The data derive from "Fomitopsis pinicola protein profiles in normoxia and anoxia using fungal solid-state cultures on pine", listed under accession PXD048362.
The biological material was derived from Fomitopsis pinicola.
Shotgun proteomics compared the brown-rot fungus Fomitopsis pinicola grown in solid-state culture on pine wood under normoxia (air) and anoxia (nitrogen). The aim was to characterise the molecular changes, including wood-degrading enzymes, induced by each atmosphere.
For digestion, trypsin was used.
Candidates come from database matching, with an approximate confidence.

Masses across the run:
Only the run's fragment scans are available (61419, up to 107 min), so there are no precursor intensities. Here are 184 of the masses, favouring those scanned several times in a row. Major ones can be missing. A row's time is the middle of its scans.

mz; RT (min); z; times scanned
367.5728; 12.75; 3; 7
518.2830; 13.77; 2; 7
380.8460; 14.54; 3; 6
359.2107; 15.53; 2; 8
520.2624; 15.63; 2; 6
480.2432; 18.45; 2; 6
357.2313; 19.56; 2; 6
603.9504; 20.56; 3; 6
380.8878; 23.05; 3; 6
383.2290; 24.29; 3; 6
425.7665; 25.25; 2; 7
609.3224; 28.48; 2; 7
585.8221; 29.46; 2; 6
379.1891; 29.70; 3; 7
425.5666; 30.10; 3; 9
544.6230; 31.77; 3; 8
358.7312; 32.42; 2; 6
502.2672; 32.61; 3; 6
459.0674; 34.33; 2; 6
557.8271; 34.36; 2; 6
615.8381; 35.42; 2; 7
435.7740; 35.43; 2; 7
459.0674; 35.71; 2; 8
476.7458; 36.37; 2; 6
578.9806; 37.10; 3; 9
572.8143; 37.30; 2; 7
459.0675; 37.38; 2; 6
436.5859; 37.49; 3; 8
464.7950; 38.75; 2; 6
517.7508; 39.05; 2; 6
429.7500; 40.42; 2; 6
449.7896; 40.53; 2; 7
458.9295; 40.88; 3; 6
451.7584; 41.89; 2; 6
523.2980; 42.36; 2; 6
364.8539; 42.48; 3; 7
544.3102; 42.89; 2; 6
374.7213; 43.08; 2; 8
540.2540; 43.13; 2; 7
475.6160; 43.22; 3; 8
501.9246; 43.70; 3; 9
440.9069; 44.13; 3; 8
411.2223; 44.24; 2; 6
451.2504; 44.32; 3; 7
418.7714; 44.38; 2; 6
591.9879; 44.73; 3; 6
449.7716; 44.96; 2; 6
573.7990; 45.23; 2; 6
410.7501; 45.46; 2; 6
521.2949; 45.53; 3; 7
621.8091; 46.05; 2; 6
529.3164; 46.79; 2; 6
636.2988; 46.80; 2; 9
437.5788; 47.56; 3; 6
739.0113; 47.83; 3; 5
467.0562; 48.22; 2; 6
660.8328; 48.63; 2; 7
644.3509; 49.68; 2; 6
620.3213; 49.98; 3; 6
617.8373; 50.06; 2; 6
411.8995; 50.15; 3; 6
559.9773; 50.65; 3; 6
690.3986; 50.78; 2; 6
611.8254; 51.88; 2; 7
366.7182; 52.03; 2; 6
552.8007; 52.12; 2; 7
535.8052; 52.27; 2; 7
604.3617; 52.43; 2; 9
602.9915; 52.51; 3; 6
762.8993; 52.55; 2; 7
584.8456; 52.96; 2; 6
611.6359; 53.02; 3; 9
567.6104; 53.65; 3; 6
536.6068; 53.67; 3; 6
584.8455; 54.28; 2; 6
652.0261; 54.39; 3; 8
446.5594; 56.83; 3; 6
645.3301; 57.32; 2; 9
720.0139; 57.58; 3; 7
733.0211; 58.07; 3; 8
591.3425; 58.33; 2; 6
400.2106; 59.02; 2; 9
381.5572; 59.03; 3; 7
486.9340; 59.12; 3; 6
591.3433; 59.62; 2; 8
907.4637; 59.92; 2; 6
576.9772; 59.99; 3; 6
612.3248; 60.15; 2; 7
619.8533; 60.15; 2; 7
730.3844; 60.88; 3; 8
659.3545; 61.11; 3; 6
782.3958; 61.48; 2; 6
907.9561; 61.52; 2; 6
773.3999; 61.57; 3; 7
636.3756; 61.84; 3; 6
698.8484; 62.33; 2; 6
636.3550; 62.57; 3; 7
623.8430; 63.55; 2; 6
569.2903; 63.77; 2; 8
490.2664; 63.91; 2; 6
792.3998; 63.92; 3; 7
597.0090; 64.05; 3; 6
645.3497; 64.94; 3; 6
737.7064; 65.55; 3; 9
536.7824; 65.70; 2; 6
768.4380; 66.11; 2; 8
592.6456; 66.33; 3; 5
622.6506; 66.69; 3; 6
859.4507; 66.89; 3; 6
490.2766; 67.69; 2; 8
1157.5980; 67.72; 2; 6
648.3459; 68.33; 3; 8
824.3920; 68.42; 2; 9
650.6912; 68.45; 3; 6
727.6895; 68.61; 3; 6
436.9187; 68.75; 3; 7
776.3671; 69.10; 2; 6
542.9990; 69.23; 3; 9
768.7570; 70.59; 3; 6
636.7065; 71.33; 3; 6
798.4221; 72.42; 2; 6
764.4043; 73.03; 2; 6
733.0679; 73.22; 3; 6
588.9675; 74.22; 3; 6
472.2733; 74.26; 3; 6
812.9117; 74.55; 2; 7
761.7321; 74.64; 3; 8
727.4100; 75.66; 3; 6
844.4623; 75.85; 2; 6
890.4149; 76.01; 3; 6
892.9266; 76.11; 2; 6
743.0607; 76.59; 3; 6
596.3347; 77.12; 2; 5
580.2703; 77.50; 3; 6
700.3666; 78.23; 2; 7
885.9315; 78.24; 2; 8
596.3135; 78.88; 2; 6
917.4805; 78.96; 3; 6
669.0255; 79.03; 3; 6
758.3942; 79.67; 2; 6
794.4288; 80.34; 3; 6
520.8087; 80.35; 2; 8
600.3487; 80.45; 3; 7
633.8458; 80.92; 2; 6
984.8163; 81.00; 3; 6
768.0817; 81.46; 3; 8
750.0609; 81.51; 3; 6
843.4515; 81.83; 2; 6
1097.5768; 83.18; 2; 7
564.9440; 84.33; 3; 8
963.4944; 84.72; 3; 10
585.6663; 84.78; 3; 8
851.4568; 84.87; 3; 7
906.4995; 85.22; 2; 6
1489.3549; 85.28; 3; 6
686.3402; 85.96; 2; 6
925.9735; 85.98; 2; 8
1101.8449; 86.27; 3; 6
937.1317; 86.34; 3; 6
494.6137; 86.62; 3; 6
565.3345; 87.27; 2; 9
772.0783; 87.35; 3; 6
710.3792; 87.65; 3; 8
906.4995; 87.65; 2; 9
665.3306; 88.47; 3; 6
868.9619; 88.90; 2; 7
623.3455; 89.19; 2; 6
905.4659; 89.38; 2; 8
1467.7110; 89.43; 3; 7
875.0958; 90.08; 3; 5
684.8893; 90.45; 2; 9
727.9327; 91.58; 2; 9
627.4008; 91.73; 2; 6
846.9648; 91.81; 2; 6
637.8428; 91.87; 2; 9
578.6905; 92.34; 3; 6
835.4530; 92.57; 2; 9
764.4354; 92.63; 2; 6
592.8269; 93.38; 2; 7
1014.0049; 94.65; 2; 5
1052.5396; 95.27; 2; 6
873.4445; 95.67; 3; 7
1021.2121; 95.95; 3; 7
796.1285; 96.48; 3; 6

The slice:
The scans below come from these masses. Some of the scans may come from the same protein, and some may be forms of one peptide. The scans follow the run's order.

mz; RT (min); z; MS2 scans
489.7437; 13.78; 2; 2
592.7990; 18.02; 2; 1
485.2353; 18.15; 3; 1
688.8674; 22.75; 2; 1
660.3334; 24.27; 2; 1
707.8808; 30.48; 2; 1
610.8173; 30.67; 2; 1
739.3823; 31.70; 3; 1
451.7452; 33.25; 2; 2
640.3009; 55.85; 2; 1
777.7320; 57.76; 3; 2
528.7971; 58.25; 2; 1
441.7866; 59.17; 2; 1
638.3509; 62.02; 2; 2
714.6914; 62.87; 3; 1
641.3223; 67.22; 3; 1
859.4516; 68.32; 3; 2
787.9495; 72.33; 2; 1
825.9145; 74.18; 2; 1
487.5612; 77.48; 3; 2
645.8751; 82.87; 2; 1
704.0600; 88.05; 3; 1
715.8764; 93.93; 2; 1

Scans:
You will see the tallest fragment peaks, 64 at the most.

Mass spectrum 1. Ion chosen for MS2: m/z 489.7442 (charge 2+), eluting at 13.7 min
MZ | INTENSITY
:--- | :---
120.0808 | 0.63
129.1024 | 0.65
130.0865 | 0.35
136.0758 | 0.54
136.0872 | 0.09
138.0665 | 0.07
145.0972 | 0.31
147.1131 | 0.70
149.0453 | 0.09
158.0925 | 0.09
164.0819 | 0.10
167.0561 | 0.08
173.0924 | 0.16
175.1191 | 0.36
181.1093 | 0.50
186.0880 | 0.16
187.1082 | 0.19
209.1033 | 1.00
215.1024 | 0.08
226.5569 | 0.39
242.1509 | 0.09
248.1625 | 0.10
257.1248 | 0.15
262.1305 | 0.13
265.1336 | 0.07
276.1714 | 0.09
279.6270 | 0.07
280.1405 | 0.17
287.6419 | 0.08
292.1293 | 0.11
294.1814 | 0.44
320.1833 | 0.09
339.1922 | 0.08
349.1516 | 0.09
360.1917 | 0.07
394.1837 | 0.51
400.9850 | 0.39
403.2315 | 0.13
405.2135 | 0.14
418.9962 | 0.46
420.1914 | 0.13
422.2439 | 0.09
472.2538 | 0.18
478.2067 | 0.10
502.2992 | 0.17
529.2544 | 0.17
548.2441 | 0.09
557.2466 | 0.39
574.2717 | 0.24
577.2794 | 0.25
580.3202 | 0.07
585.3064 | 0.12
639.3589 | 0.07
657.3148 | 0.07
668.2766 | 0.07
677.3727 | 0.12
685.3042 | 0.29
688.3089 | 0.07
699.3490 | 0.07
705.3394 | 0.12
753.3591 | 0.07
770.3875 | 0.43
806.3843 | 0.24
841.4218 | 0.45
Ranking: {"HAANYQFK": 0.99}
Source protein: Glutathione reductase (FOMPIDRAFT_1037476, S8E5B9, Fomitopsis schrenkii)
Fragment ions:
  147.11 y1
  294.18 y2
  422.24 y3
  585.31 y4
  699.35 y5
  770.39 y6
  841.42 y7
  209.10 b2
  280.14 b3
  394.18 b4
  557.25 b5
  685.30 b6
  129.10 y1-H2O
  130.09 y1-NH3
  276.17 y2-H2O
  405.21 y3-NH3
  753.36 y6-NH3
  262.13 b3-H2O
  668.28 b6-NH3
  181.11 a2
  529.25 a5
  657.31 a6
  158.09 internal AN-CO
  186.09 internal AN
  257.12 internal AAN
  292.13 internal YQ
  349.15 internal ANY
  420.19 internal AANY
  120.08 Imm-F
  136.08 Imm-Y

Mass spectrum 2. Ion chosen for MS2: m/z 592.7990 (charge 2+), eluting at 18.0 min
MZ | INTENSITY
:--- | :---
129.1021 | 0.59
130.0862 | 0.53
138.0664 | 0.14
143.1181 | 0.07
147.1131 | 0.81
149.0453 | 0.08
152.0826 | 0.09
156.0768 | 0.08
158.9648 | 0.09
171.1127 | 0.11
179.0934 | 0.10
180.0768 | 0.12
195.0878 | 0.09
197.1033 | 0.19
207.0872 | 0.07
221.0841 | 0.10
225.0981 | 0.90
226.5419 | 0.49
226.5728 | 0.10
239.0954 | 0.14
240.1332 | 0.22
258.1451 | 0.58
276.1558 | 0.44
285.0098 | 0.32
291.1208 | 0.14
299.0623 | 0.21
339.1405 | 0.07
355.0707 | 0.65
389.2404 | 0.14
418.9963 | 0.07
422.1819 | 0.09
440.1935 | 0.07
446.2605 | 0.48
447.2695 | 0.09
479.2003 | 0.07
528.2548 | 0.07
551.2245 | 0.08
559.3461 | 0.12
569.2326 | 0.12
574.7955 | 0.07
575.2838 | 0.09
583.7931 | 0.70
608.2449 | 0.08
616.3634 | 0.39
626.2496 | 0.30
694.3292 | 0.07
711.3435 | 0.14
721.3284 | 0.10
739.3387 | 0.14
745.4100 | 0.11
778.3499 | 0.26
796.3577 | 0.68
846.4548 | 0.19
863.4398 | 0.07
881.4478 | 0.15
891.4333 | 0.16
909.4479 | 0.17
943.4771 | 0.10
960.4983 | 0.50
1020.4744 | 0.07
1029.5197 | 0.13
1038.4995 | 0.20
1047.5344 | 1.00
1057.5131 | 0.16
Ranking: {"HSNTEGLGLEK": 0.99}
Source protein: Glutathione reductase (FOMPIDRAFT_1037476, S8E5B9, Fomitopsis schrenkii)
Fragment ions:
  147.11 y1
  276.16 y2
  389.24 y3
  446.26 y4
  559.35 y5
  616.36 y6
  745.41 y7
  846.45 y8
  960.50 y9
  1047.53 y10
  225.10 b2
  339.14 b3
  440.19 b4
  569.23 b5
  626.25 b6
  739.34 b7
  796.36 b8
  909.45 b9
  1038.50 b10
  129.10 y1-H2O
  130.09 y1-NH3
  258.15 y2-H2O
  943.48 y9-NH3
  1029.52 y10-H2O
  207.09 b2-H2O
  422.18 b4-H2O
  551.22 b5-H2O
  608.24 b6-H2O
  721.33 b7-H2O
  778.35 b8-H2O
  891.43 b9-H2O
  1020.47 b10-H2O
  197.10 a2
  711.34 a7
  881.45 a9
  583.79 p-H2O^2
  143.12 internal GL-CO
  171.11 internal GL

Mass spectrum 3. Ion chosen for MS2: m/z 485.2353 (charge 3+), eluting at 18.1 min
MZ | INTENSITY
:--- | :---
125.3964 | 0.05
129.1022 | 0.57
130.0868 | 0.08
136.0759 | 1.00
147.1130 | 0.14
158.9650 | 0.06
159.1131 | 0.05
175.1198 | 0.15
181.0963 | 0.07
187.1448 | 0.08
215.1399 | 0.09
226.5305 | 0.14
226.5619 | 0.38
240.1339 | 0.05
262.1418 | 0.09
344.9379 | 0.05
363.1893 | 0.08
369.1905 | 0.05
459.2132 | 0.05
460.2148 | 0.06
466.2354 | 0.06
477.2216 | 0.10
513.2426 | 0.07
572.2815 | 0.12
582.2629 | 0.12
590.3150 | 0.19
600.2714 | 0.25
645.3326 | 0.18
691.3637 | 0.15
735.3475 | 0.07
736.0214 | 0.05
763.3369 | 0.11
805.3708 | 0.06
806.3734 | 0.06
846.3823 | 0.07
Ranking: {"RPDGSSYTLNTDK": 0.99}
Source protein: Glutathione reductase (FOMPIDRAFT_1037476, S8E5B9, Fomitopsis schrenkii)
Fragment ions:
  147.11 y1
  262.14 y2
  363.19 y3
  590.32 y5
  691.36 y6
  369.19 b3
  513.24 b5
  600.27 b6
  763.34 b7
  129.10 y1-H2O
  130.09 y1-NH3
  459.21 y4-H2O
  582.26 b6-H2O
  846.38 b8-H2O
  572.28 a6
  735.35 a7
  187.14 internal TL-CO
  215.14 internal TL
  136.08 Imm-Y

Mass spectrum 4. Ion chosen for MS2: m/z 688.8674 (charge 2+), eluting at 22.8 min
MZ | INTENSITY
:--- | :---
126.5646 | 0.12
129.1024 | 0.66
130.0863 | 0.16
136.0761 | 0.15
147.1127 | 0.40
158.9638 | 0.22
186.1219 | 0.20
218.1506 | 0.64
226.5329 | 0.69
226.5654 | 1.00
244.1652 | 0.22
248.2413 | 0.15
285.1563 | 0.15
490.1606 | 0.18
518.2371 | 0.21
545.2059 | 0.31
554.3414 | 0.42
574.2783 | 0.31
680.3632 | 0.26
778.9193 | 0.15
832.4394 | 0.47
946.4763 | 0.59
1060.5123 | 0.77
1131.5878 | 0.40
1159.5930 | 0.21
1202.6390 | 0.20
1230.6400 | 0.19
Ranking: {"RLNGIYDNNVAK": 0.99}
Source protein: Glutathione reductase (FOMPIDRAFT_1037476, S8E5B9, Fomitopsis schrenkii)
Fragment ions:
  147.11 y1
  218.15 y2
  554.34 b5
  832.44 b7
  946.48 b8
  1060.51 b9
  1159.59 b10
  1230.64 b11
  129.10 y1-H2O
  130.09 y1-NH3
  1202.64 y11-H2O
  1131.59 a10
  680.36 p-NH3^2
  285.16 internal LNG
  136.08 Imm-Y

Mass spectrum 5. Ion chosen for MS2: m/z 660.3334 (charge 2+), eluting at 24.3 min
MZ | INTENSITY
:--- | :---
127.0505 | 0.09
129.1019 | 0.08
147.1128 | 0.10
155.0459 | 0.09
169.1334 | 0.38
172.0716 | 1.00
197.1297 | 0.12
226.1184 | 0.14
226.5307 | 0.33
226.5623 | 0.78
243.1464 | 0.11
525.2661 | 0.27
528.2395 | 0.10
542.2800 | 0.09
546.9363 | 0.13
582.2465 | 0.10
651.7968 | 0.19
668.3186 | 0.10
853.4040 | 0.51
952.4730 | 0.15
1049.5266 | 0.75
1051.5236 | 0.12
Ranking: {"GNVPVNAYQETK": 0.99}
Source protein: Glutathione reductase (FOMPIDRAFT_1037476, S8E5B9, Fomitopsis schrenkii)
Fragment ions:
  147.11 y1
  668.32 y5
  853.40 y7
  952.47 y8
  1049.53 y9
  525.27 y9^2
  172.07 b2
  129.10 y1-H2O
  155.05 b2-NH3
  243.15 a3
  169.13 internal VP-CO
  197.13 internal VP

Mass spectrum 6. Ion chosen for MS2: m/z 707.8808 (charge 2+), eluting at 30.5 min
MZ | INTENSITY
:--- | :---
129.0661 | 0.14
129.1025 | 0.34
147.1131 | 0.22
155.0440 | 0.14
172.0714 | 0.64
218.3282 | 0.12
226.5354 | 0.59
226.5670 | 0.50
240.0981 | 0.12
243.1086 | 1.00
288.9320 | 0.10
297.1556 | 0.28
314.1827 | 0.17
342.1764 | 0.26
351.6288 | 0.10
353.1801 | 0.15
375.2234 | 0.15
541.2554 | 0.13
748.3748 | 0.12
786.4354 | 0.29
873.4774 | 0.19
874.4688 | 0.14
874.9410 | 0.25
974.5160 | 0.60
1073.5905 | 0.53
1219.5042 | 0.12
Ranking: {"GNAVVTSPNTVEVK": 0.99}
Source protein: Glutathione reductase (FOMPIDRAFT_1037476, S8E5B9, Fomitopsis schrenkii)
Fragment ions:
  147.11 y1
  375.22 y3
  786.44 y7
  974.52 y9
  1073.59 y10
  172.07 b2
  243.11 b3
  342.18 b4
  129.10 y1-H2O
  155.04 b2-NH3
  314.18 a4

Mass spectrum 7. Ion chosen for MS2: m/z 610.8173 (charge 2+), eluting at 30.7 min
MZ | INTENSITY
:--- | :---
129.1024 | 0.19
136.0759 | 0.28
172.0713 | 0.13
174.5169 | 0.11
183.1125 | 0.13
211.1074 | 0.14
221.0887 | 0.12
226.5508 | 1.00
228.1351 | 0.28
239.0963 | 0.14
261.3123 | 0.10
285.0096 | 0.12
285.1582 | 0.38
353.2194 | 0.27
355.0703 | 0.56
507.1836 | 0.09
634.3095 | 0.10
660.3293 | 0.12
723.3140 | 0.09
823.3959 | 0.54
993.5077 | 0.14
Ranking: {"LNGIYDNNVAK": 0.90}
Source protein: Glutathione reductase (FOMPIDRAFT_1037476, S8E5B9, Fomitopsis schrenkii)
Fragment ions:
  660.33 y6
  823.40 y7
  993.51 y9
  228.14 b2
  285.16 b3
  129.10 y1-H2O
  211.11 b2-NH3
  507.18 internal YDNN
  136.08 Imm-Y

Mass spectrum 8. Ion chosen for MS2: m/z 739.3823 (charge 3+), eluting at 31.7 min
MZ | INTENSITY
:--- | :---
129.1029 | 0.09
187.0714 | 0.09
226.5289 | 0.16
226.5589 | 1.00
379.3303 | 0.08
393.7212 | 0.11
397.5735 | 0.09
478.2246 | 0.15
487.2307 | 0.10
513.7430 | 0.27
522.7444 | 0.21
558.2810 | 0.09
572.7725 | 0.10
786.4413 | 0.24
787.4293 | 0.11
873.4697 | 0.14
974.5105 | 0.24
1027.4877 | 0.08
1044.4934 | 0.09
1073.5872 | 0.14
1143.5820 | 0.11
Relative to scan 6, this peptide measures about 801.38 Da heavier. Shared peaks include that scan's y7, y9 and y10. Moved by the same mass: scan 6's b3 to 1044.49 (b10 here).
Ranking: {"EGVELHHGNAVVTSPNTVEVK": 0.90}
Source protein: Glutathione reductase (FOMPIDRAFT_1037476, S8E5B9, Fomitopsis schrenkii)
Fragment ions:
  786.44 y7
  393.72 y7^2
  873.47 y8
  974.51 y9
  1073.59 y10
  187.07 b2
  487.23 b9^2
  1044.49 b10
  522.74 b10^2
  129.10 y1-H2O
  478.22 b9-H2O^2
  513.74 b10-H2O^2

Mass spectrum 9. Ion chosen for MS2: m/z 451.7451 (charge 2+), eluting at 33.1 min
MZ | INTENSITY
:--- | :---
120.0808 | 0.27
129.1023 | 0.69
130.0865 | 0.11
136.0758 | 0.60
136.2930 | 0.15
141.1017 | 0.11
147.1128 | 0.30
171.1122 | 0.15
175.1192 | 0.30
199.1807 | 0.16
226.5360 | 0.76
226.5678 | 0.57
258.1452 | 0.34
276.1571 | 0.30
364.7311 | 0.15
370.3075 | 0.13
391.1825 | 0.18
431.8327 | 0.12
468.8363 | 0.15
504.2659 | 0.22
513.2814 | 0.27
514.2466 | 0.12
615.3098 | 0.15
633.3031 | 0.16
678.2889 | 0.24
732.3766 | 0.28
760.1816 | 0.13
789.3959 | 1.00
Ranking: {"IGVELDEK": 0.99}
Source protein: Glutathione reductase (FOMPIDRAFT_1037476, S8E5B9, Fomitopsis schrenkii)
Fragment ions:
  147.11 y1
  276.16 y2
  391.18 y3
  504.27 y4
  633.30 y5
  732.38 y6
  789.40 y7
  171.11 b2
  129.10 y1-H2O
  130.09 y1-NH3
  258.15 y2-H2O

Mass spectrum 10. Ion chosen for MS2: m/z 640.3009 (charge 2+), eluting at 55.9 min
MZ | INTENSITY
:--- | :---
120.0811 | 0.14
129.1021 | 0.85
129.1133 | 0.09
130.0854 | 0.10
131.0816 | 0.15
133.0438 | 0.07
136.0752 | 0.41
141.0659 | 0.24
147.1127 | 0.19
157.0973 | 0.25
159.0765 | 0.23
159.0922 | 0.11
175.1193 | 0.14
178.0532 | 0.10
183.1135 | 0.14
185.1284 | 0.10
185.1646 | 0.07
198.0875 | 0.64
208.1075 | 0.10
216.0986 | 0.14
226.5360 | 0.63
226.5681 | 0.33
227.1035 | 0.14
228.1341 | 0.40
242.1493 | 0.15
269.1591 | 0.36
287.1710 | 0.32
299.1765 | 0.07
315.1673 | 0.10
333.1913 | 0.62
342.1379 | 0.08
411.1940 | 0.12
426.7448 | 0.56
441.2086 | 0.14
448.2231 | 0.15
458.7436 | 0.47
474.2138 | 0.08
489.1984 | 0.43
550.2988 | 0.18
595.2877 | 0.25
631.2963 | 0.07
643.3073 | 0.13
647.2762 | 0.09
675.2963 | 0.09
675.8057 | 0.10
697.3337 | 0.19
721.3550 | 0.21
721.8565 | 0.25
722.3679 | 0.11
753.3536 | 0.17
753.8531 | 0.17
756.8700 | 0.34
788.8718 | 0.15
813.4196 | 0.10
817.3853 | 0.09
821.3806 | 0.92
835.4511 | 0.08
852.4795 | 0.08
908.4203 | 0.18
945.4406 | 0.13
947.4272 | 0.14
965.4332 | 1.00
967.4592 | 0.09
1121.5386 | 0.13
Ranking: {"GTGVGSPEFDWK": 0.99}
Source protein: Glutathione reductase (FOMPIDRAFT_1037476, S8E5B9, Fomitopsis schrenkii)
Fragment ions:
  147.11 y1
  333.19 y2
  448.22 y3
  595.29 y4
  821.38 y6
  411.19 y6^2
  908.42 y7
  965.43 y8
  1121.54 y10
  159.08 b2
  216.10 b3
  315.17 b4
  947.43 b10
  129.10 y1-H2O
  130.09 y1-NH3
  474.21 y8-H2O^2
  141.07 b2-H2O
  198.09 b3-H2O
  441.21 b6-H2O
  131.08 a2
  287.17 a4
  631.30 p-H2O^2
  489.20 internal PEFD
  120.08 Imm-F
  159.09 Imm-W
Probable co-eluting peptide: HLDLAM[Oxidation]IYQNQDEVGR (3+), giving y1 175.12, b5 550.30, b6 697.33, y7 817.39, y8 945.44

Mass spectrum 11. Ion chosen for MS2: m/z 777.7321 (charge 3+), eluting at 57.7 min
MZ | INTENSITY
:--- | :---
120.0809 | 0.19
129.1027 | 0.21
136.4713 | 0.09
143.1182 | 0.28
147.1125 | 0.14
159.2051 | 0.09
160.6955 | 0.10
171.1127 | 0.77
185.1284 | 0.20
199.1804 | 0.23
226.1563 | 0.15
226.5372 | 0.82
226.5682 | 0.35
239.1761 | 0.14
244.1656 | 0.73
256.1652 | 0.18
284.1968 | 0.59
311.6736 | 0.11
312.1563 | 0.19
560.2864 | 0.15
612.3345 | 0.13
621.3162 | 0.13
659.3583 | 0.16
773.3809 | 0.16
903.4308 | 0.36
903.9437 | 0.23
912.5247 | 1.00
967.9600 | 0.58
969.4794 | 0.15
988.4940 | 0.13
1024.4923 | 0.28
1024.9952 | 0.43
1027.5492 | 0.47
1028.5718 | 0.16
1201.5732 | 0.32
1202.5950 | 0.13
Ranking: {"VALIESSDRLGGTC[Carbamidomethyl]VNVGC[Carbamidomethyl]VPK": 0.90}
Source protein: Glutathione reductase (FOMPIDRAFT_1037476, S8E5B9, Fomitopsis schrenkii)
Fragment ions:
  147.11 y1
  244.17 y2
  560.29 y5
  659.36 y6
  903.43 y17^2
  967.96 y18^2
  1024.49 y19^2
  171.11 b2
  284.20 b3
  129.10 y1-H2O
  226.16 y2-H2O
  143.12 a2
  1025.00 y19^2+i

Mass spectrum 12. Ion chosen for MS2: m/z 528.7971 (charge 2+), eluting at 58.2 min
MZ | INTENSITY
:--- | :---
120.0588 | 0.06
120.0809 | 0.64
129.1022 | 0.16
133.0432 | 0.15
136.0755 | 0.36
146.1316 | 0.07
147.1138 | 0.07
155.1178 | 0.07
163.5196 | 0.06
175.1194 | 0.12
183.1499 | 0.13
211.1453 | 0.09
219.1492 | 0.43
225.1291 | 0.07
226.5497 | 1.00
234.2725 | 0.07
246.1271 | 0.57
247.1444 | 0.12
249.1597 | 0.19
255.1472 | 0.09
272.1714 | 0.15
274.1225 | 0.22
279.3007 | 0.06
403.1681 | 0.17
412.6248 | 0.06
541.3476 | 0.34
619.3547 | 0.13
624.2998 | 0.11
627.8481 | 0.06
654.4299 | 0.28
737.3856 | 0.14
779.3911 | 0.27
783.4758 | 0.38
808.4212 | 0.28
Ranking: {"C[Carbamidomethyl]LEIGIVPR": 0.99}
Source protein: F-box domain-containing protein (FOMPIDRAFT_1124732, S8E3C9, Fomitopsis schrenkii)
Fragment ions:
  175.12 y1
  272.17 y2
  541.35 y5
  654.43 y6
  783.48 y7
  274.12 b2
  403.17 b3
  255.15 y2-NH3
  133.04 a1
  246.13 a2

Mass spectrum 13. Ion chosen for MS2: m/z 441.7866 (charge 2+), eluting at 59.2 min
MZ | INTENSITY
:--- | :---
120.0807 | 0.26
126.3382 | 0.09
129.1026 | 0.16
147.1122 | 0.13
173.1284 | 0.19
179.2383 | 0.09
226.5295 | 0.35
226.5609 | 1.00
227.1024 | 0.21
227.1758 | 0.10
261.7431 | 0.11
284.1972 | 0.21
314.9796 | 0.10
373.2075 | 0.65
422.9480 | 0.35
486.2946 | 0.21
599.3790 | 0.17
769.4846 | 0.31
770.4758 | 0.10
Ranking: {"LGLLLPEK": 0.99}
Source protein: BPL/LPL catalytic domain-containing protein (FOMPIDRAFT_1122273, S8EB72, Fomitopsis schrenkii)
Fragment ions:
  147.11 y1
  373.21 y3
  486.29 y4
  599.38 y5
  769.48 y7
  284.20 b3
  129.10 y1-H2O

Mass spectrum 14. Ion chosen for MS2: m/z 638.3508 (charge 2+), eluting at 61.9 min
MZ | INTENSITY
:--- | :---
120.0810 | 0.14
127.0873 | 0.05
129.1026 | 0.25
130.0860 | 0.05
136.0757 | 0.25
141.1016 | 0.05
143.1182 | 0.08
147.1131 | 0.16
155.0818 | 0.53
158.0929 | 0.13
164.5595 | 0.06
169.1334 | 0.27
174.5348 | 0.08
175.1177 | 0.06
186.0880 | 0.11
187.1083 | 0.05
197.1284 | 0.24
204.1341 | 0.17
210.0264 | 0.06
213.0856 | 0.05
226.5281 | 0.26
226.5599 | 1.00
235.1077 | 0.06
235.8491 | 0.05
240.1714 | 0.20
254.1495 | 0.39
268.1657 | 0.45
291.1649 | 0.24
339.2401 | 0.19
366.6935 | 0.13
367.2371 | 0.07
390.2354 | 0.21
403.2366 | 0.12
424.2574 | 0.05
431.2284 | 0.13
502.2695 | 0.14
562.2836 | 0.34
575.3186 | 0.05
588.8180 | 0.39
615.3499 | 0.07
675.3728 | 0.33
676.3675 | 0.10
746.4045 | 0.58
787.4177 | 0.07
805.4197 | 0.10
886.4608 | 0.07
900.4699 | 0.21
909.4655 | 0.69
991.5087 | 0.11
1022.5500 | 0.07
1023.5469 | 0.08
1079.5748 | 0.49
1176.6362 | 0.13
Ranking: {"VPGIYALGDVSGK": 0.99}
Source protein: Glutathione reductase (FOMPIDRAFT_1037476, S8E5B9, Fomitopsis schrenkii)
Fragment ions:
  147.11 y1
  204.13 y2
  291.16 y3
  390.24 y4
  562.28 y6
  675.37 y7
  746.40 y8
  909.47 y9
  1022.55 y10
  1079.57 y11
  1176.64 y12
  588.82 y12^2
  197.13 b2
  254.15 b3
  367.24 b4
  886.46 b9
  129.10 y1-H2O
  130.09 y1-NH3
  187.11 y2-NH3
  169.13 a2
  339.24 a4
  127.09 internal PG-CO
  155.08 internal PG
  235.11 internal YA
  268.17 internal PGI
  431.23 internal PGIY
  502.27 internal PGIYA
  615.35 internal PGIYAL
  136.08 Imm-Y
  1023.55 y10+i

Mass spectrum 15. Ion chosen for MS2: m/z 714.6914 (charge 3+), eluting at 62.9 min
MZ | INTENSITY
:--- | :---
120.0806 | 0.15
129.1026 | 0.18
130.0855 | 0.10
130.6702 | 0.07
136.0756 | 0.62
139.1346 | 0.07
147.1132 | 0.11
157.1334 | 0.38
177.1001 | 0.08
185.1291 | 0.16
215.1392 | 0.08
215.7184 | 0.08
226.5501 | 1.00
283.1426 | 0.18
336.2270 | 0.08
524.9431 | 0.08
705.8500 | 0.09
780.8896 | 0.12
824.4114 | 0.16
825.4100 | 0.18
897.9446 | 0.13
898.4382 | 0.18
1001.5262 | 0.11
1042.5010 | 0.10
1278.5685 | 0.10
Ranking: {"ALYFSMIDEAHKEPSLYK": 0.90}
Source protein: Glutathione reductase (FOMPIDRAFT_1037476, S8E5B9, Fomitopsis schrenkii)
Fragment ions:
  147.11 y1
  1001.53 y8
  780.89 y13^2
  824.41 y14^2
  897.94 y15^2
  185.13 b2
  1278.57 b11
  129.10 y1-H2O
  130.09 y1-NH3
  157.13 a2
  120.08 Imm-F
  136.08 Imm-Y
  898.44 y15^2+i

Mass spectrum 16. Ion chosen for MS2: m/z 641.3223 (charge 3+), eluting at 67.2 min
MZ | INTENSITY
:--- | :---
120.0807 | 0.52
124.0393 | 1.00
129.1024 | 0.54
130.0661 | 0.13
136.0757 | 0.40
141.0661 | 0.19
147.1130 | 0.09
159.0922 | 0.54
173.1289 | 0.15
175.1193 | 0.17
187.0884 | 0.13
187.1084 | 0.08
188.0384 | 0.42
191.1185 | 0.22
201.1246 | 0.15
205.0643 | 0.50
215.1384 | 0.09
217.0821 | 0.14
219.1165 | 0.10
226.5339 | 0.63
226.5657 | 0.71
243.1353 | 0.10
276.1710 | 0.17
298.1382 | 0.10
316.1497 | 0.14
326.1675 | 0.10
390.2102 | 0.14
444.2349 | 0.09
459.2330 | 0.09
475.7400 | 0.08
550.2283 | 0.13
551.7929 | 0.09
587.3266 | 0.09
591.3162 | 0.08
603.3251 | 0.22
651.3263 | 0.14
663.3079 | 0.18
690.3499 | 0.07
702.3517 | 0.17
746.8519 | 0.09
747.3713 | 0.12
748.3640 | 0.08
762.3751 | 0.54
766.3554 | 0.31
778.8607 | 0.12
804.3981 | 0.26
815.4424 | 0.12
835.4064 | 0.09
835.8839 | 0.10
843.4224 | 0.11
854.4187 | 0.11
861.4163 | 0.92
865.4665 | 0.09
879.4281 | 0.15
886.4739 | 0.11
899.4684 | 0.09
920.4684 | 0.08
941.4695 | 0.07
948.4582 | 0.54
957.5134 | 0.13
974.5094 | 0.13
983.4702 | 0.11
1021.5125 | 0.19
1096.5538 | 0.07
Ranking: {"DRYDIVWIGGGSGGVAGSR": 0.99}
Source protein: Glutathione reductase (FOMPIDRAFT_1037476, S8E5B9, Fomitopsis schrenkii)
Fragment ions:
  175.12 y1
  390.21 y4
  603.33 y7
  690.35 y8
  747.37 y9
  804.40 y10
  861.42 y11
  974.51 y12
  550.23 b4
  663.31 b5
  762.38 b6
  948.46 b7
  843.42 y11-H2O
  651.33 b12-H2O^2
  920.47 a7
  136.08 Imm-Y
  159.09 Imm-W

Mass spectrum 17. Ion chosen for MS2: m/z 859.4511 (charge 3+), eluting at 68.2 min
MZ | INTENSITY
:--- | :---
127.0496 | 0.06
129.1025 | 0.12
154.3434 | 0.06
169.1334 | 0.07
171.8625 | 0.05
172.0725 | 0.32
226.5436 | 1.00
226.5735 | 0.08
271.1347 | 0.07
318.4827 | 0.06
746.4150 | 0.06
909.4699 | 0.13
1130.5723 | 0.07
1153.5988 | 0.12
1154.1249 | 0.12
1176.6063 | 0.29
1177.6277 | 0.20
Ranking: {"GNVPVNAYQETKVPGIYALGDVSGK": 0.60}
Source protein: Glutathione reductase (FOMPIDRAFT_1037476, S8E5B9, Fomitopsis schrenkii), if the peptide is right
Fragment ions:
  746.42 y8
  909.47 y9
  1176.61 y12
  1153.60 y22^2
  172.07 b2
  271.13 b3
  129.10 y1-H2O

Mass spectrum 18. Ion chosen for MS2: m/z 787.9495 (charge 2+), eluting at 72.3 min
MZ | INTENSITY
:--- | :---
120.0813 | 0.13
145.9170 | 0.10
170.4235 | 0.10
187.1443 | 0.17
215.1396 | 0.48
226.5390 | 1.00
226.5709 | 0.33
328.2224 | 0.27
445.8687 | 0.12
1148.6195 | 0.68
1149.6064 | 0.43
Ranking: {"TLLVPNYAVQSITR": 0.60}
Source protein: BPL/LPL catalytic domain-containing protein (FOMPIDRAFT_1122273, S8EB72, Fomitopsis schrenkii), if the peptide is right
Fragment ions:
  1148.62 y10
  215.14 b2
  328.22 b3
  187.14 a2

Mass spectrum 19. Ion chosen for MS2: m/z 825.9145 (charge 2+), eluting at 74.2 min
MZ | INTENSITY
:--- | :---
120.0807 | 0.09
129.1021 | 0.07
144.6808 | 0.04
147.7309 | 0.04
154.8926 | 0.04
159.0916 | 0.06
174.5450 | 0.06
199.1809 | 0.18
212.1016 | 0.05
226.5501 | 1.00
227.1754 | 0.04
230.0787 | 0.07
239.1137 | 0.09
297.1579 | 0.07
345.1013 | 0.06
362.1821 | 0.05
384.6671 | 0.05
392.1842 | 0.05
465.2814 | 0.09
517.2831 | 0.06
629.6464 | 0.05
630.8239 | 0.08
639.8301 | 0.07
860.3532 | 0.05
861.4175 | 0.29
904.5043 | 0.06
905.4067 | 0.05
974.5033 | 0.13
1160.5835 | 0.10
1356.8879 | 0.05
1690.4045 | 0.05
Compared with scan 16, this peptide measures about 271.13 Da lighter. The peaks in common include scan 16's y11 and y12. Moved by the same mass: scan 16's b5 to 392.18 (b3 here).
Ranking: {"YDIVWIGGGSGGVAGSR": 0.90}
Source protein: Glutathione reductase (FOMPIDRAFT_1037476, S8E5B9, Fomitopsis schrenkii)
Fragment ions:
  861.42 y11
  974.50 y12
  1160.58 y13
  392.18 b3
  159.09 Imm-W

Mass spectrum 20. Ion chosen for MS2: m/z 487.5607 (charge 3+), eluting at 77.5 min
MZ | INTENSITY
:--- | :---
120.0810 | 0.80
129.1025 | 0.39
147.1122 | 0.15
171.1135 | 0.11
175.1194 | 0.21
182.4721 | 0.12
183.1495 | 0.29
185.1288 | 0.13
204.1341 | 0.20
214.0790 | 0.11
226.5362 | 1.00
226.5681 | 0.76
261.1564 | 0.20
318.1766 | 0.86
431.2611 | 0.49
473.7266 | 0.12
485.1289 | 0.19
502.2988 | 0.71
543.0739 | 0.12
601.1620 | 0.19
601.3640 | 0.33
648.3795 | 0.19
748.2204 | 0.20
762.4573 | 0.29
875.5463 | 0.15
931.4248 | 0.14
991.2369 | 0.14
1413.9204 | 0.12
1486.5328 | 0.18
Ranking: no reliable match

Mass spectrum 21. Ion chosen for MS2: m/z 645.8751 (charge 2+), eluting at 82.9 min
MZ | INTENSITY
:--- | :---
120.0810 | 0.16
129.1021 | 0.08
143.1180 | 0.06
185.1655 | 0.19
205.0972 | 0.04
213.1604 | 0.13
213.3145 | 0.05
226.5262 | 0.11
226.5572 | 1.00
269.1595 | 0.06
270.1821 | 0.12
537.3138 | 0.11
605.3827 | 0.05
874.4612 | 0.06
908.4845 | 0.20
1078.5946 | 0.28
Ranking: {"IVGITSDFGLLR": 0.90}
Source protein: BPL/LPL catalytic domain-containing protein (FOMPIDRAFT_1122273, S8EB72, Fomitopsis schrenkii)
Fragment ions:
  605.38 y5
  908.48 y8
  1078.59 y10
  213.16 b2
  270.18 b3
  185.17 a2
  205.10 internal FG
  120.08 Imm-F

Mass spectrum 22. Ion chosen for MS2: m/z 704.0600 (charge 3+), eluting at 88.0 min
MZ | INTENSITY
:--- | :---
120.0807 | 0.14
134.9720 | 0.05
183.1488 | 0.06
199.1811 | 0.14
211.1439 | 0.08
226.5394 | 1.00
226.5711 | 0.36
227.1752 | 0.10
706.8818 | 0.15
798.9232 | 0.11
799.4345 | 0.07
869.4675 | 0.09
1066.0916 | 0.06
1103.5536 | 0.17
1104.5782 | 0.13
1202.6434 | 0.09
Ranking: {"LLSSLPSPLVSFASHQLTGR": 0.90}
Source protein: BPL/LPL catalytic domain-containing protein (FOMPIDRAFT_1122273, S8EB72, Fomitopsis schrenkii)
Fragment ions:
  869.47 y8
  1103.55 y10
  1202.64 y11
  706.88 y13^2
  798.92 y15^2
  227.18 b2
  199.18 a2
  120.08 Imm-F

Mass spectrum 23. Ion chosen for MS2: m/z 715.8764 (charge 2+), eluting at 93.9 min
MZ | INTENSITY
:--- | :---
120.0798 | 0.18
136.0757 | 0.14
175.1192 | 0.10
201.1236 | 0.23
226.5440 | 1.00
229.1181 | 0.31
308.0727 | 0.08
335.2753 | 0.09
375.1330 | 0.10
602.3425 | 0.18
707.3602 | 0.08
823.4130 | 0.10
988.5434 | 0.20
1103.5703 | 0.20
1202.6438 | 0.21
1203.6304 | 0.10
Ranking: {"VEVDC[Carbamidomethyl]LLWAIGR": 0.90}
Source protein: Glutathione reductase (FOMPIDRAFT_1037476, S8E5B9, Fomitopsis schrenkii)
Fragment ions:
  175.12 y1
  602.34 y5
  988.54 y8
  1103.57 y9
  1202.64 y10
  229.12 b2
  201.12 a2
  707.36 p-NH3^2
  375.13 internal VDC[Carbamidomethyl]

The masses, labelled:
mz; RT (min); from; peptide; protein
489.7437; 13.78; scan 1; HAANYQFK; Glutathione reductase (S8E5B9)
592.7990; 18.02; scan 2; HSNTEGLGLEK; Glutathione reductase (S8E5B9)
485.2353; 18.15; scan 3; RPDGSSYTLNTDK; Glutathione reductase (S8E5B9)
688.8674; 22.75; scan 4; RLNGIYDNNVAK; Glutathione reductase (S8E5B9)
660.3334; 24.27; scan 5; GNVPVNAYQETK; Glutathione reductase (S8E5B9)
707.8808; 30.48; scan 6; GNAVVTSPNTVEVK; Glutathione reductase (S8E5B9)
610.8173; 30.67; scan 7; LNGIYDNNVAK; Glutathione reductase (S8E5B9)
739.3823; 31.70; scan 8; EGVELHHGNAVVTSPNTVEVK; Glutathione reductase (S8E5B9)
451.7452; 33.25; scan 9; IGVELDEK; Glutathione reductase (S8E5B9)
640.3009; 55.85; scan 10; GTGVGSPEFDWK; Glutathione reductase (S8E5B9)
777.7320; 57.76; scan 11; VALIESSDRLGGTC[Carbamidomethyl]VNVGC[Carbamidomethyl]VPK; Glutathione reductase (S8E5B9)
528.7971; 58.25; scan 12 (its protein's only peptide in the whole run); C[Carbamidomethyl]LEIGIVPR; F-box domain-containing protein (S8E3C9) (rests on one peptide)
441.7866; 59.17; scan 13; LGLLLPEK; BPL/LPL catalytic domain-containing protein (S8EB72)
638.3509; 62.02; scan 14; VPGIYALGDVSGK; Glutathione reductase (S8E5B9)
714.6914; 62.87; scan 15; ALYFSMIDEAHKEPSLYK; Glutathione reductase (S8E5B9)
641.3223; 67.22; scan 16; DRYDIVWIGGGSGGVAGSR; Glutathione reductase (S8E5B9)
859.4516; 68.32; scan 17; GNVPVNAYQETKVPGIYALGDVSGK (uncertain); Glutathione reductase (S8E5B9), if the peptide is right
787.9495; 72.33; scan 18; TLLVPNYAVQSITR (uncertain); BPL/LPL catalytic domain-containing protein (S8EB72), if the peptide is right
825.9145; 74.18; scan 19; YDIVWIGGGSGGVAGSR; Glutathione reductase (S8E5B9)
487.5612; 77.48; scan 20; unknown; -
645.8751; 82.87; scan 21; IVGITSDFGLLR; BPL/LPL catalytic domain-containing protein (S8EB72)
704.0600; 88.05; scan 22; LLSSLPSPLVSFASHQLTGR; BPL/LPL catalytic domain-containing protein (S8EB72)
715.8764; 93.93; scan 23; VEVDC[Carbamidomethyl]LLWAIGR; Glutathione reductase (S8E5B9)

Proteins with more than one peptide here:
- Scans 1, 2, 3, 4, 5, 6, 7, 8, 9, 10, 11, 14, 15, 16, 19 and 23: 16 peptides of Glutathione reductase (FOMPIDRAFT_1037476, S8E5B9, Fomitopsis schrenkii). These scans cover residues 10-28, 37-58, 73-92, 104-149, 270-325 and 397-414 of its 472 residues. Scan 17 may belong here too.
- Scans 13, 21 and 22: 3 peptides of BPL/LPL catalytic domain-containing protein (FOMPIDRAFT_1122273, S8EB72, Fomitopsis schrenkii). These scans cover residues 246-253, 404-423 and 606-617 of its 655 residues. Scan 18 may belong here too.